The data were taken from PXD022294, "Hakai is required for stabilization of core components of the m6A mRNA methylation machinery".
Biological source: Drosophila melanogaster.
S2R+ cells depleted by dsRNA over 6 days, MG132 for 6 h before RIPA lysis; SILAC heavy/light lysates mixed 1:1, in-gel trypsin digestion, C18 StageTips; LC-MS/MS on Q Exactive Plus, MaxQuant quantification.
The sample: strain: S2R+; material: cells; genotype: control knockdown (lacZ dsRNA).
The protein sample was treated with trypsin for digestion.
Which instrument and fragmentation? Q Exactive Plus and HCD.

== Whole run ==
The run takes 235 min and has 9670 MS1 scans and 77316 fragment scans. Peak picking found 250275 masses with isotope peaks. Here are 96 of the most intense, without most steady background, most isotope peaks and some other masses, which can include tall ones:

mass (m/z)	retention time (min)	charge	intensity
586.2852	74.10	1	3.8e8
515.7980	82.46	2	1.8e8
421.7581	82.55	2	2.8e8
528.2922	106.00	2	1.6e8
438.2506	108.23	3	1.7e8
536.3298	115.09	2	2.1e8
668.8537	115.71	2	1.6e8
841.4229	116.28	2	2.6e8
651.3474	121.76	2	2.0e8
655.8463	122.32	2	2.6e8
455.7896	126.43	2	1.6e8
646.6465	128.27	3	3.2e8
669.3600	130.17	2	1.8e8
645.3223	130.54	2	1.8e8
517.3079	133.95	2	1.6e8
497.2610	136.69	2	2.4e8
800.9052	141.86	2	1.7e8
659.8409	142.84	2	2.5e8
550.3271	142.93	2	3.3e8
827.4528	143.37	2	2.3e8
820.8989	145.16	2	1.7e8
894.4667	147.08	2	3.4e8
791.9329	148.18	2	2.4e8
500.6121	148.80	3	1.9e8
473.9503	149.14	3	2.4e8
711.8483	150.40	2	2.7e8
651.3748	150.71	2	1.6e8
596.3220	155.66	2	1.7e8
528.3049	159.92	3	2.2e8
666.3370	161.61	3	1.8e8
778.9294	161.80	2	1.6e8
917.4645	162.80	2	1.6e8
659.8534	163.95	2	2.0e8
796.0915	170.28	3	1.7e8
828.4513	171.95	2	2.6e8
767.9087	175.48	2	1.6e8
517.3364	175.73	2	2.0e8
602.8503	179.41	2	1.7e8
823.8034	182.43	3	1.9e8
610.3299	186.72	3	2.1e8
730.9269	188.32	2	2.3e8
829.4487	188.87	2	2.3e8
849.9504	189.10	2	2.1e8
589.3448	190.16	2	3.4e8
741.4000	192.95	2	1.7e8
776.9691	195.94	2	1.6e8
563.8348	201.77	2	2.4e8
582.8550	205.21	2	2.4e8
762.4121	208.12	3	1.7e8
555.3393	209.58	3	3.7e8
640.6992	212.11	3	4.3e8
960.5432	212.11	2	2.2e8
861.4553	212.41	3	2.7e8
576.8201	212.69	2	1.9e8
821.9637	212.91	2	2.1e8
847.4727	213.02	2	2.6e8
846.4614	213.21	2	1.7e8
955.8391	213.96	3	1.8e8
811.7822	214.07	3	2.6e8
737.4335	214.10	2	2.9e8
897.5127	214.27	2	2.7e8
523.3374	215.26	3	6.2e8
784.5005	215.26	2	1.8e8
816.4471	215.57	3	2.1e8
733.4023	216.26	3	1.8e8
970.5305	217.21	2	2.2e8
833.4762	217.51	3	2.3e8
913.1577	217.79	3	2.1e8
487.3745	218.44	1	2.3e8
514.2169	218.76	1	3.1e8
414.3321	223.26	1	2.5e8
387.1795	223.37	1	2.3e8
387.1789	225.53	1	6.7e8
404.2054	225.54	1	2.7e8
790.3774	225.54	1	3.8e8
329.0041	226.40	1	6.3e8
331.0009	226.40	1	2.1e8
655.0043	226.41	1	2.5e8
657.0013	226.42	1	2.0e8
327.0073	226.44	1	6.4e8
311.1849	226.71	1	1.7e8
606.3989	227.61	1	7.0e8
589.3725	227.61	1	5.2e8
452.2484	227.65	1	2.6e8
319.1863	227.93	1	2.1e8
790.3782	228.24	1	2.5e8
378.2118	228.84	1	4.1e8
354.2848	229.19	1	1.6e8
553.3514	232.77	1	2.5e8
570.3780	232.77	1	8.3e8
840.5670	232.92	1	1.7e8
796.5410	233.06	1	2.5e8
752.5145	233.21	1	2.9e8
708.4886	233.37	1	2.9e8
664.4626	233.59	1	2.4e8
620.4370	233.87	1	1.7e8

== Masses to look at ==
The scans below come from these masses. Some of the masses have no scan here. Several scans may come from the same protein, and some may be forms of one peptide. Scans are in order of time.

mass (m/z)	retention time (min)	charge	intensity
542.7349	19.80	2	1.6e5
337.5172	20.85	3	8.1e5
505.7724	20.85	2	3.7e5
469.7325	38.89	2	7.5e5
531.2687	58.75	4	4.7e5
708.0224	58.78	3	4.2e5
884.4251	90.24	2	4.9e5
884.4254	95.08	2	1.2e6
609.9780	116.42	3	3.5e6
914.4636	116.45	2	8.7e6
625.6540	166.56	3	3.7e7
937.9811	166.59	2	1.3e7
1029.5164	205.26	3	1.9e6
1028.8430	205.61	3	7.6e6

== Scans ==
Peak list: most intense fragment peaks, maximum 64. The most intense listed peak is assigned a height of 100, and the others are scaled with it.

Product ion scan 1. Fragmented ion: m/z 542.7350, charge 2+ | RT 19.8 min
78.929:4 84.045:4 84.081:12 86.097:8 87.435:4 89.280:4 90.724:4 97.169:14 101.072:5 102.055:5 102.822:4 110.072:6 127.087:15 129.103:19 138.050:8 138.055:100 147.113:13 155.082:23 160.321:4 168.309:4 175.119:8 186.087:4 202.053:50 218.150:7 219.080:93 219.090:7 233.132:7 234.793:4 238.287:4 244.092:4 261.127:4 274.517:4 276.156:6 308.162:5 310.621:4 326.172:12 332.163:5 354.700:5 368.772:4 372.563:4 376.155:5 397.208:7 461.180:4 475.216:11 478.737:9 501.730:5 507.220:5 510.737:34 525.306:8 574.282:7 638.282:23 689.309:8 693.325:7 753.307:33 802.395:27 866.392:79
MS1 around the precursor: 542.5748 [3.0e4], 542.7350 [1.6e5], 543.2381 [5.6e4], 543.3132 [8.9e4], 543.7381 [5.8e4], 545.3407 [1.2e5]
Peak identities:
ion	m/z
y1 +K	147.113
y2 +E	276.156
y5 +SM[Oxidation]Q	638.282
y6 +D	753.307
y7 +L	866.392
y8 2+ +M[Oxidation]	507.220
b2 +AM[Oxidation]	219.080
b3 +L	332.163
y1-H2O	129.103
y5-CH4SO	574.282
y6-CH4SO	689.309
y7-CH4SO	802.395
y8-CH4SO 2+	475.216
b2-CH4SO	155.082
p-CH4SO 2+	510.737
M[Oxidation]LD internal	376.155
E-H2O immonium	84.045
K-NH3 immonium	84.081
L/I immonium	86.097
Q immonium	101.072
E immonium	102.055
Leading candidate: AM[Oxidation]LDSM[Oxidation]QEK
How sure: 99%
Source protein: Kinesin-like protein Klp61F (Klp61F, P46863)

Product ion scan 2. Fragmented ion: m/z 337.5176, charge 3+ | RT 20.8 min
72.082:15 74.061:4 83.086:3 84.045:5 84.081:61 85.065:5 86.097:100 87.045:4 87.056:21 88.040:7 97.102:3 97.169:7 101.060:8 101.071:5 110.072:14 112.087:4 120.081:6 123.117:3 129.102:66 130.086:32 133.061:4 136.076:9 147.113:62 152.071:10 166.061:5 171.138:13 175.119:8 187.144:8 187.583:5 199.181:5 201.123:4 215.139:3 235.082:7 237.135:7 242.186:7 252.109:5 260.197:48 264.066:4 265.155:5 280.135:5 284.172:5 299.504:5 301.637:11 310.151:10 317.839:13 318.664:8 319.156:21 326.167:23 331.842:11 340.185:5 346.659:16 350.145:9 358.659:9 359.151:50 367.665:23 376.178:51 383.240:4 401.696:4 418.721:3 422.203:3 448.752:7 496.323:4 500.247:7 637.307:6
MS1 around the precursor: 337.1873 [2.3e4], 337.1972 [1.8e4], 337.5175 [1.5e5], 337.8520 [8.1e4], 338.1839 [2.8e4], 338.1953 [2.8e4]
Peak identities:
ion	m/z
y1 +K	147.113
y1 2+	74.061
y2 +I	260.197
y7 2+	448.752
y7 3+	299.504
b2 +NH	252.109
b5 2+ +RID	318.664
b6 2+ +D	376.178
y1-H2O	129.102
y1-NH3	130.086
y2-H2O	242.186
b2-NH3	235.082
b5-NH3 2+	310.151
b6-NH3 2+	367.665
a1	87.056
p-NH3 3+	331.842
RIDD internal	500.247
K-NH3 immonium	84.081
L/I immonium	86.097
D immonium	88.040
H immonium	110.072
R-NH3 immonium	112.087
Leading candidate: NHRIDDIK
How sure: 98%
Source protein: Kinesin-like protein Klp61F (Klp61F, P46863)

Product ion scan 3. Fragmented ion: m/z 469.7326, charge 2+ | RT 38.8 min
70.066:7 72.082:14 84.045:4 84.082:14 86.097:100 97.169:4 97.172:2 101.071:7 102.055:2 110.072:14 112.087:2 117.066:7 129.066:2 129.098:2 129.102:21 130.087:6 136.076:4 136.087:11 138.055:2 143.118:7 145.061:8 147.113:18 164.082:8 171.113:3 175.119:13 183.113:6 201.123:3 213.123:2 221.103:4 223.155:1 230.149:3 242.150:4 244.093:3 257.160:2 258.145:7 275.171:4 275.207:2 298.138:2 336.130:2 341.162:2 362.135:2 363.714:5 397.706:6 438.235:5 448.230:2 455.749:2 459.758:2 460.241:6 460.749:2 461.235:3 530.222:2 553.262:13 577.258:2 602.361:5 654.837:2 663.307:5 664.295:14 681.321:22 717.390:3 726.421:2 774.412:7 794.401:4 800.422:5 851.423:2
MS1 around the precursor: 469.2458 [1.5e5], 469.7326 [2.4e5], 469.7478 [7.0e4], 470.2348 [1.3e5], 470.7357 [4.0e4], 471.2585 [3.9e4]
Peak identities:
ion	m/z
y1 +K	147.113
y2 +Q	275.171
y3 +Y	438.235
y4 +D	553.262
y5 +Q	681.321
y5 2+	341.162
y6 +I	794.401
y6 2+	397.706
y7 +G	851.423
b2 +SG	145.061
b3 +I	258.145
b6 +QDY	664.295
y1-H2O	129.102
y1-NH3	130.087
y2-H2O	257.160
y5-H2O	663.307
a2	117.066
a3	230.149
GI-CO internal	143.118
GI internal	171.113
IQ internal	242.150
QD internal	244.093
Q-NH3 immonium	84.045
K-NH3 immonium	84.082
L/I immonium	86.097
Q immonium	101.071
Y immonium	136.076
Leading candidate: SGIQDYQK
How sure: 99%
Source protein: Kinesin-like protein Klp61F (Klp61F, P46863)

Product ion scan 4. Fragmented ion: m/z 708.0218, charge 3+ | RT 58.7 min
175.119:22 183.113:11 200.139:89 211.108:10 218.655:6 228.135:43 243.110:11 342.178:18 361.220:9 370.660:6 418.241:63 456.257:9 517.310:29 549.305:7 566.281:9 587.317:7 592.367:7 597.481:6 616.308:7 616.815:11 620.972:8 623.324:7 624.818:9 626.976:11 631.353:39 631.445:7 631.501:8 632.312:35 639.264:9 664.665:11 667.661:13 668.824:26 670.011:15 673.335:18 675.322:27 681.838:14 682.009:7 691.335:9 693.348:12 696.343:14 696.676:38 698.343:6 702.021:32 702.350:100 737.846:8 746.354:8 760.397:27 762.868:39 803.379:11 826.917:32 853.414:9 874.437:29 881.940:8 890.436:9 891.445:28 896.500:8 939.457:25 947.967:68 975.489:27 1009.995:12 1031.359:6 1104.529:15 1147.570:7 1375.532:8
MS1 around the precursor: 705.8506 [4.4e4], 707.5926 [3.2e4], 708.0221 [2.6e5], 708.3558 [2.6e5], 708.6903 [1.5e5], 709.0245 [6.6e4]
Peak identities:
ion	m/z
y1 +R	175.119
y3 +SV	361.220
y4 +G	418.241
y5 +V	517.310
y6 +N	631.353
y7 +E	760.397
y8 +N	874.437
y9 +T	975.489
y10 +E	1104.529
y11 2+ +K	616.815
y13 2+ +YE	762.868
y14 2+ +K	826.917
y16 2+ +NQ	947.967
y16 3+	632.312
y17 3+ +L	670.011
b2 +NL	228.135
b3 +N	342.178
b7	890.436
b9 +KE	1147.570
b10 2+ +T	624.818
b11 2+ +N	681.838
b12 2+ +E	746.354
b13 2+ +N	803.379
y15-H2O 2+	881.940
y16-NH3 2+	939.457
b2-NH3	211.108
b10-NH3 2+	616.308
b12-NH3 2+	737.846
a2	200.139
p-H2O 3+	702.021
p-NH3 3+	702.350
NQ internal	243.110
KYEK internal	549.305
Leading candidate: NLNQKYEKETNENVGSVR
How sure: 99%
Source protein: Kinesin-like protein Klp61F (Klp61F, P46863)

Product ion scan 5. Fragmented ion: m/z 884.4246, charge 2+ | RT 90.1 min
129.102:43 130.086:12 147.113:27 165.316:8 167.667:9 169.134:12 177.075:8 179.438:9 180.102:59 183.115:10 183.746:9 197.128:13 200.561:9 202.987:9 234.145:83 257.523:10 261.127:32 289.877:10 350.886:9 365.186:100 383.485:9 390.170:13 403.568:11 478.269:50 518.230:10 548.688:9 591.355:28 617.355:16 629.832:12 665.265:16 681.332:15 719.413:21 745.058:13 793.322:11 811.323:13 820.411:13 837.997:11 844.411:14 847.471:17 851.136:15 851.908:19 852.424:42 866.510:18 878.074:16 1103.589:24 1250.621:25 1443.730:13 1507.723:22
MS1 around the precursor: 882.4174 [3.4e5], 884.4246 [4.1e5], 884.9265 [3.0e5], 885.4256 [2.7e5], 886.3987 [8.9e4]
Peak identities:
ion	m/z
y1 +K	147.113
y2 +S	234.145
y3 +M	365.186
y4 +L	478.269
y5 +L	591.355
y6 +Q	719.413
y7 +Q	847.471
y9 +QQ	1103.589
y10 +M[Oxidation]	1250.621
y12 +EQ	1507.723
b2 +LM[Oxidation]	261.127
b3 +E	390.170
b4 +Q	518.230
b5 +M[Oxidation]	665.265
b6 +Q	793.322
y1-H2O	129.102
y1-NH3	130.086
y11-NH3 2+	681.332
y12-CH4SO	1443.730
b2-CH4SO	197.128
p-CH4SO 2+	852.424
Leading candidate: LM[Oxidation]EQM[Oxidation]QQQQLLMSK
How sure: 99%
Source protein: Kinesin-like protein Klp61F (Klp61F, P46863)

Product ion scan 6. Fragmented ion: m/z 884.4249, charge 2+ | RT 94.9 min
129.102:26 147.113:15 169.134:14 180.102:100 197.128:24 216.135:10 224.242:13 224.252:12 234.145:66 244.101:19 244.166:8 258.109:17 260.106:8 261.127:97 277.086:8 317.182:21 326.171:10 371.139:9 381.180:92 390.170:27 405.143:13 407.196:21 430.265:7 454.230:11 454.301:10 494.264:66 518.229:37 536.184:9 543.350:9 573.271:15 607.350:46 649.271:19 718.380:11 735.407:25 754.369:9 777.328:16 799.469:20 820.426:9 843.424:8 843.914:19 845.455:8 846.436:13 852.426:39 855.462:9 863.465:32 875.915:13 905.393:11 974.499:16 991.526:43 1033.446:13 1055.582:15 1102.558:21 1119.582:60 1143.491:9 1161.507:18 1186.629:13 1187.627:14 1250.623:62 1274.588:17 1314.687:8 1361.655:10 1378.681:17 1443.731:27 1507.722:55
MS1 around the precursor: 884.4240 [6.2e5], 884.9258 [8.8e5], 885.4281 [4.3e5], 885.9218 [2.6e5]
Same precursor as scan 5, but 5 min later. A modification may sit on another residue here, which would move the fragments between the two sites. Recurring here: that scan's b2, b3, b4, y1, y2, y10 and y12.
Peak identities:
ion	m/z
y1 +K	147.113
y2 +S	234.145
y3 +M[Oxidation]	381.180
y4 +L	494.264
y5 +L	607.350
y6 +Q	735.407
y7 +Q	863.465
y8 +Q	991.526
y9 +Q	1119.582
y10 +M	1250.623
y11 +Q	1378.681
y12 +E	1507.722
y12 2+	754.369
b2 +LM[Oxidation]	261.127
b3 +E	390.170
b4 +Q	518.229
b5 +M	649.271
b6 +Q	777.328
b7 +Q	905.393
b8 +Q	1033.446
b9 +Q	1161.507
b10 +L	1274.588
y1-H2O	129.102
y2-H2O	216.135
y3-CH4SO	317.182
y4-CH4SO	430.265
y5-CH4SO	543.350
y6-NH3	718.380
y7-CH4SO	799.469
y7-H2O	845.455
y7-NH3	846.436
y8-NH3	974.499
y9-CH4SO	1055.582
y9-NH3	1102.558
y10-CH4SO	1186.629
y11-CH4SO	1314.687
y11-NH3	1361.655
y12-CH4SO	1443.731
b2-CH4SO	197.128
b3-CH4SO	326.171
b4-CH4SO	454.230
b9-H2O	1143.491
p-CH4SO 2+	852.426
p-NH3 2+	875.915
EQ internal	258.109
QM internal	260.106
M[Oxidation]E internal	277.086
M[Oxidation]EQ internal	405.143
M[Oxidation]EQM internal	536.184
y10-CH4SO 13C	1187.627
Leading candidate: LM[Oxidation]EQMQQQQLLM[Oxidation]SK
How sure: 99%
Source protein: Kinesin-like protein Klp61F (Klp61F, P46863)

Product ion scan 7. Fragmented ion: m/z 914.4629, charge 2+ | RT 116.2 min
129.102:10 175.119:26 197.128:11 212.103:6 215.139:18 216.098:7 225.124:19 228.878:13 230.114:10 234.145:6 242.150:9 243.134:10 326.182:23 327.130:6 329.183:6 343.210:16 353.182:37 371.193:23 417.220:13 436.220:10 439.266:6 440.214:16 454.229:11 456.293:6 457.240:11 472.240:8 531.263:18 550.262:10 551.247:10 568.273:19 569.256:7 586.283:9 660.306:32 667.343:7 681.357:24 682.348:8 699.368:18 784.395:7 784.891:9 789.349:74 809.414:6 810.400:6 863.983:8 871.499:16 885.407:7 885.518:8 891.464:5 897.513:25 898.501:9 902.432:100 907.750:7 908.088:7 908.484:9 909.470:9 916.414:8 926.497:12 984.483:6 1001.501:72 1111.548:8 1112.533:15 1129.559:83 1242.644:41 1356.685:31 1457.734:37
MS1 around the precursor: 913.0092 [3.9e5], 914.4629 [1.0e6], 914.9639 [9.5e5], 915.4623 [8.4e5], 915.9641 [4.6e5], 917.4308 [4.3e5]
Peak identities:
ion	m/z
y1 +R	175.119
y3 +NQ	417.220
y4 +N	531.263
y5 +E	660.306
y6 +E	789.349
y7 +I	902.432
y8 +V	1001.501
y9 +Q	1129.559
y10 +L	1242.644
y11 +N	1356.685
y12 +T	1457.734
b2 +EI	243.134
b3 +Q	371.193
b4 +T	472.240
b5 +N	586.283
b6 +L	699.368
b8 +QV	926.497
y7-NH3	885.407
y8-NH3	984.483
y9-H2O	1111.548
y9-NH3	1112.533
y13-H2O 2+	784.395
y13-NH3 2+	784.891
b2-H2O	225.124
b3-H2O	353.182
b4-H2O	454.229
b5-H2O	568.273
b5-NH3	569.256
b6-H2O	681.357
b7-H2O	809.414
b7-NH3	810.400
b8-H2O	908.484
b8-NH3	909.470
a2	215.139
a8	898.501
QT-H2O internal	212.103
TN internal	216.098
QT internal	230.114
IQ internal	242.150
TNL internal	329.183
IQTN internal	457.240
Leading candidate: EIQTNLQVIEENNQR
How sure: 99%
Source protein: Kinesin-like protein Klp61F (Klp61F, P46863)

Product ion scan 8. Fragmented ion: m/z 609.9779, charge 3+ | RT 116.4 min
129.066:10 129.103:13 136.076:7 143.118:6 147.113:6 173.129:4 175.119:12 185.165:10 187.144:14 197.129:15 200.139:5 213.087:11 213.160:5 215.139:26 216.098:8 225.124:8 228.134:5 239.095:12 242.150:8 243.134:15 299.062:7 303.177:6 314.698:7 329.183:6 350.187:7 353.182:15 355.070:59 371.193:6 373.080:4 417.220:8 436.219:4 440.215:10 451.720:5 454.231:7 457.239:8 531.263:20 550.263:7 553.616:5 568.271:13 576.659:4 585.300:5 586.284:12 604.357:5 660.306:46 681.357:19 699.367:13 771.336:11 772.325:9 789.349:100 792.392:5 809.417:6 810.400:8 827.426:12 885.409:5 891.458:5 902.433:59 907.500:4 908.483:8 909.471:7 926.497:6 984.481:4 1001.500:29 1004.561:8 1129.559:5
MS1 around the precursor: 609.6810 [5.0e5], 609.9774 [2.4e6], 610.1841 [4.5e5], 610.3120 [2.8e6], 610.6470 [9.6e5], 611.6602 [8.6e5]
The same neutral mass as scan 7, in a different charge state and at about the same time. Shared peaks include scan 7's y1, y3, y4, y5, y6, y7, y8 and y9.
Peak identities:
ion	m/z
y1 +R	175.119
y2 +Q	303.177
y3 +N	417.220
y4 +N	531.263
y5 +E	660.306
y6 +E	789.349
y7 +I	902.433
y7 2+	451.720
y8 +V	1001.500
y9 +Q	1129.559
b2 +EI	243.134
b3 +Q	371.193
b5 +TN	586.284
b6 +L	699.367
b7 +Q	827.426
b8 +V	926.497
y6-H2O	771.336
y6-NH3	772.325
y7-NH3	885.409
y8-NH3	984.481
b2-H2O	225.124
b3-H2O	353.182
b4-H2O	454.231
b5-H2O	568.271
b6-H2O	681.357
b7-H2O	809.417
b7-NH3	810.400
b8-H2O	908.483
b8-NH3	909.471
a2	215.139
VI-CO internal	185.165
NL-CO internal	200.139
VI internal	213.160
TN internal	216.098
NL internal	228.134
IQ internal	242.150
TNL internal	329.183
IQTN internal	457.239
Leading candidate: EIQTNLQVIEENNQR
How sure: 99%
Source protein: Kinesin-like protein Klp61F (Klp61F, P46863)

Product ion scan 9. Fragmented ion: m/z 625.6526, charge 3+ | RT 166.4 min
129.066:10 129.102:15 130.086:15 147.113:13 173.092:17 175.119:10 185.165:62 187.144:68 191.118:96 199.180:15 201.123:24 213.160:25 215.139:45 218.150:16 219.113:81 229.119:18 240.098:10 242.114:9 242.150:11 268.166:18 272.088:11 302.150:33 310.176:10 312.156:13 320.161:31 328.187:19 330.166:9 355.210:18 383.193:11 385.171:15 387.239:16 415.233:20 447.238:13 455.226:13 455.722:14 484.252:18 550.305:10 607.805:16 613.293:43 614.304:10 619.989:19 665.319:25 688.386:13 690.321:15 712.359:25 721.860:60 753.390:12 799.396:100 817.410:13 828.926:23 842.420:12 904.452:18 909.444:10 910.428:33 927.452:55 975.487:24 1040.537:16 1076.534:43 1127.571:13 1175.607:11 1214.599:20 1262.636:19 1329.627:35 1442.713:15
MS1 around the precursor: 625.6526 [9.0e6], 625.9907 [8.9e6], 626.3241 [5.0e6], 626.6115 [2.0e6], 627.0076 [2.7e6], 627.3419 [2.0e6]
Peak identities:
ion	m/z
y1 +K	147.113
y2 +A	218.150
y3 +H	355.210
y4 +E	484.252
y5 +E	613.293
y6 +V	712.359
y7 +S	799.396
y8 +Q	927.452
y9 +L	1040.537
y10 +S	1127.571
y11 +S	1214.599
y11 2+	607.805
y12 +D	1329.627
y12 2+	665.319
y13 +I	1442.713
y13 2+	721.860
y15 2+ +TI	828.926
b2 +FA	219.113
b3 +T	320.161
y1-H2O	129.102
y1-NH3	130.086
y2-NH3	201.123
y8-H2O	909.444
y8-NH3	910.428
y8-H2O 2+	455.226
y8-NH3 2+	455.722
b3-H2O	302.150
b4-H2O	415.233
b8-H2O	817.410
a2	191.118
AT internal	173.092
TI-CO internal	187.144
TI internal	215.139
ID internal	229.119
LQ internal	242.150
Leading candidate: FATIIDSSLQSVEEHAK
How sure: 99%
Source protein: Kinesin-like protein Klp61F (Klp61F, P46863)
Apparently also in the isolation window: IVDITASVTATLNEHYK, 3+, precursor 625.67. Ions: b2 213.160, y2 310.176, b3 328.187, y3 447.238, y5 690.321, y7 904.452, y8 975.487, y9 1076.534, y10 1175.607, y11 1262.636

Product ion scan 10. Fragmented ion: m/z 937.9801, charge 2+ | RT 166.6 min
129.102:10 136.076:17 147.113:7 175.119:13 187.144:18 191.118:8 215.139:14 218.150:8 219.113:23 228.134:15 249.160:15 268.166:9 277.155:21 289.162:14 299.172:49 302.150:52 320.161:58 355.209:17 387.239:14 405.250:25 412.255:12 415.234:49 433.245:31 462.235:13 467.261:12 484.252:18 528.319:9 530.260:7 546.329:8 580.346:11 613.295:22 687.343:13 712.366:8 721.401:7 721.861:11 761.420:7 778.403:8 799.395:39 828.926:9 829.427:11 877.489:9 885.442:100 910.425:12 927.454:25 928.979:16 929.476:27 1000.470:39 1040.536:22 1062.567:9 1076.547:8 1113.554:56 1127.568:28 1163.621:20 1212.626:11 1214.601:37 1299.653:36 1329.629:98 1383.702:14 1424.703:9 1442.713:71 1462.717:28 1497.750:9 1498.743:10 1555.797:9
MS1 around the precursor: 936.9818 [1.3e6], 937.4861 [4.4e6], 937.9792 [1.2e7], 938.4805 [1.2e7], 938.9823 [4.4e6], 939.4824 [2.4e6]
The same neutral mass as scan 9, at another charge and at about the same time. Recurring here: that scan's y8, y9, y10, y11, y12, y13, y13 2+ and y15 2+.
Peak identities:
ion	m/z
y1 +K	147.113
y2 +A	218.150
y3 +H	355.209
y4 +E	484.252
y5 +E	613.295
y6 +V	712.366
y7 +S	799.395
y8 +Q	927.454
y9 +L	1040.536
y10 +S	1127.568
y11 +S	1214.601
y12 +D	1329.629
y13 +I	1442.713
y13 2+	721.861
y14 +I	1555.797
y14 2+	778.403
y15 2+ +T	828.926
b2 +FA	219.113
b3 +T	320.161
b4 +I	433.245
b5 +I	546.329
y1-H2O	129.102
y8-NH3	910.425
y13-H2O	1424.703
b3-H2O	302.150
b4-H2O	415.234
b5-H2O	528.319
a2	191.118
a4	405.250
p-H2O 2+	928.979
TI-CO internal	187.144
TI internal	215.139
y15 2+ 13C	829.427
p-H2O 2+ 13C	929.476
Leading candidate: FATIIDSSLQSVEEHAK
How sure: 99%
Source protein: Kinesin-like protein Klp61F (Klp61F, P46863)

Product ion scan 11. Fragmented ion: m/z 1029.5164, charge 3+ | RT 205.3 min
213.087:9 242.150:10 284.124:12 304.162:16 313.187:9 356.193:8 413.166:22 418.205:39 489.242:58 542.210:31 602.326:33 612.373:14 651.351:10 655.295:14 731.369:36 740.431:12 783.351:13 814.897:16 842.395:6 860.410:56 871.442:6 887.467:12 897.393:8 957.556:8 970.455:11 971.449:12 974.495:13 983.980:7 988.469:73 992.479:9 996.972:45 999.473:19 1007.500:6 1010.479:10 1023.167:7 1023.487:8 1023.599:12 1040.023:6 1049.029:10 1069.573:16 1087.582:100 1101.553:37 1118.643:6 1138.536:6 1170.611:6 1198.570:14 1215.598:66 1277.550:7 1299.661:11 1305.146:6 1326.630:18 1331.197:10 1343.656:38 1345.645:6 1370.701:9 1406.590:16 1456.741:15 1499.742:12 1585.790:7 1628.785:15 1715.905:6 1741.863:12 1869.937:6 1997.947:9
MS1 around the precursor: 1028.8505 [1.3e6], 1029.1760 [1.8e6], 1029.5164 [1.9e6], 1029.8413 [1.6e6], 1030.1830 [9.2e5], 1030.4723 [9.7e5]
Peak identities:
ion	m/z
y2 +ER	304.162
y3 +N	418.205
y4 +A	489.242
y5 +L	602.326
y6 +E	731.369
y7 +E	860.410
y8 +Q	988.469
y9 +L	1101.553
y10 +N	1215.598
y11 +Q	1343.656
y12 +L	1456.741
y13 +E	1585.790
y17	1997.947
y17 2+	999.473
b5	612.373
b7 +GA	740.431
b8 +M[Oxidation]	887.467
b9 +S	974.495
b10 +L	1087.582
b12 +PD	1299.661
b13 +A	1370.701
b14 +E	1499.742
b15 +E	1628.785
b15 2+	814.897
b16 +L	1741.863
b16 2+	871.442
b17 +Q	1869.937
b19 2+ +NL	1049.029
y7-H2O	842.395
y8-H2O	970.455
y8-NH3	971.449
y10-NH3	1198.570
y11-NH3	1326.630
b10-H2O	1069.573
b18-NH3 2+	983.980
b19-H2O 2+	1040.023
p-NH3 3+	1023.167
PD internal	213.087
QL internal	242.150
PDA internal	284.124
LQN internal	356.193
PDAE internal	413.166
PDAEE internal	542.210
PDAEEL internal	655.295
Leading candidate: KLEQLGAM[Oxidation]SLPDAEELQNLQEELANER with an M+2 precursor
How sure: 99%
Source protein: Kinesin-like protein Klp61F (Klp61F, P46863)

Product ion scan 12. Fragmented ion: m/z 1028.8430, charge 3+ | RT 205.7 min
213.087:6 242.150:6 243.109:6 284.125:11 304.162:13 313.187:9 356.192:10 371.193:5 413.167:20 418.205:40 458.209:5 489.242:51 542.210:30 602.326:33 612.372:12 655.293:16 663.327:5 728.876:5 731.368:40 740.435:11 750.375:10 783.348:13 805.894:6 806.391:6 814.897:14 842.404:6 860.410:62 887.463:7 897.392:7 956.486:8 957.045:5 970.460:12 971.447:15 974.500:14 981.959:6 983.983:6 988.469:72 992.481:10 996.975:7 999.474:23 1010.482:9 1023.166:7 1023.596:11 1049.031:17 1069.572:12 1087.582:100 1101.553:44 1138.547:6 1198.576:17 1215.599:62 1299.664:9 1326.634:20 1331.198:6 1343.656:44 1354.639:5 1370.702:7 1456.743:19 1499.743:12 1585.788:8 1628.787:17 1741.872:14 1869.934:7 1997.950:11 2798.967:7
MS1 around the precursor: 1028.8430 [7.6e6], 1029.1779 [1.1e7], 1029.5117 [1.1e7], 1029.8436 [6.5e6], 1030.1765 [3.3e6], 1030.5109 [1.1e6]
Peak identities:
ion	m/z
y2 +ER	304.162
y3 +N	418.205
y4 +A	489.242
y5 +L	602.326
y6 +E	731.368
y7 +E	860.410
y8 +Q	988.469
y9 +L	1101.553
y10 +N	1215.599
y11 +Q	1343.656
y12 +L	1456.743
y12 2+	728.876
y13 +E	1585.788
y17	1997.950
y17 2+	999.474
b5	612.372
b7 +GA	740.435
b8 +M[Oxidation]	887.463
b9 +S	974.500
b10 +L	1087.582
b12 +PD	1299.664
b13 +A	1370.702
b14 +E	1499.743
b14 2+	750.375
b15 +E	1628.787
b15 2+	814.897
b16 +L	1741.872
b17 +Q	1869.934
b18 2+ +N	992.481
b19 2+ +L	1049.031
y7-H2O	842.404
y8-H2O	970.460
y8-NH3	971.447
y10-NH3	1198.576
y11-NH3	1326.634
y11-H2O 2+	663.327
b9-H2O	956.486
b10-H2O	1069.572
b15-H2O 2+	805.894
b15-NH3 2+	806.391
b18-NH3 2+	983.983
p-NH3 3+	1023.166
PD internal	213.087
QL internal	242.150
QN internal	243.109
PDA internal	284.125
LQN internal	356.192
LEQ internal	371.193
PDAE internal	413.167
PDAEE internal	542.210
PDAEEL internal	655.293
Leading candidate: KLEQLGAM[Oxidation]SLPDAEELQNLQEELANER
How sure: 99%
Source protein: Kinesin-like protein Klp61F (Klp61F, P46863)

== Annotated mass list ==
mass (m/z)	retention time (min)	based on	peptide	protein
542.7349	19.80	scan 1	AM[Oxidation]LDSM[Oxidation]QEK	Klp61F
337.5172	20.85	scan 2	NHRIDDIK	Klp61F
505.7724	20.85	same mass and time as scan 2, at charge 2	NHRIDDIK	Klp61F
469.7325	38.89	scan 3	SGIQDYQK	Klp61F
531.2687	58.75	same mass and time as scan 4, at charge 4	NLNQKYEKETNENVGSVR	Klp61F
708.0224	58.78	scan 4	NLNQKYEKETNENVGSVR	Klp61F
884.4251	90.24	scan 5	LM[Oxidation]EQM[Oxidation]QQQQLLMSK	Klp61F
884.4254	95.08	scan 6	LM[Oxidation]EQMQQQQLLM[Oxidation]SK	Klp61F
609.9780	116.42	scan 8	EIQTNLQVIEENNQR	Klp61F
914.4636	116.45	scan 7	EIQTNLQVIEENNQR	Klp61F
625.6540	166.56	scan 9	FATIIDSSLQSVEEHAK	Klp61F
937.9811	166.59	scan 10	FATIIDSSLQSVEEHAK	Klp61F
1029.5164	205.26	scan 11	KLEQLGAM[Oxidation]SLPDAEELQNLQEELANER with an M+2 precursor	Klp61F
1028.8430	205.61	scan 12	KLEQLGAM[Oxidation]SLPDAEELQNLQEELANER	Klp61F

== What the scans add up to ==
- Scans 1, 2, 3, 4, 5, 6, 7, 8, 9, 10, 11 and 12: 8 peptides of Kinesin-like protein Klp61F (Klp61F, P46863). These scans cover residues 629-657, 660-685, 690-716, 762-777 and 817-834 of its 1066 residues.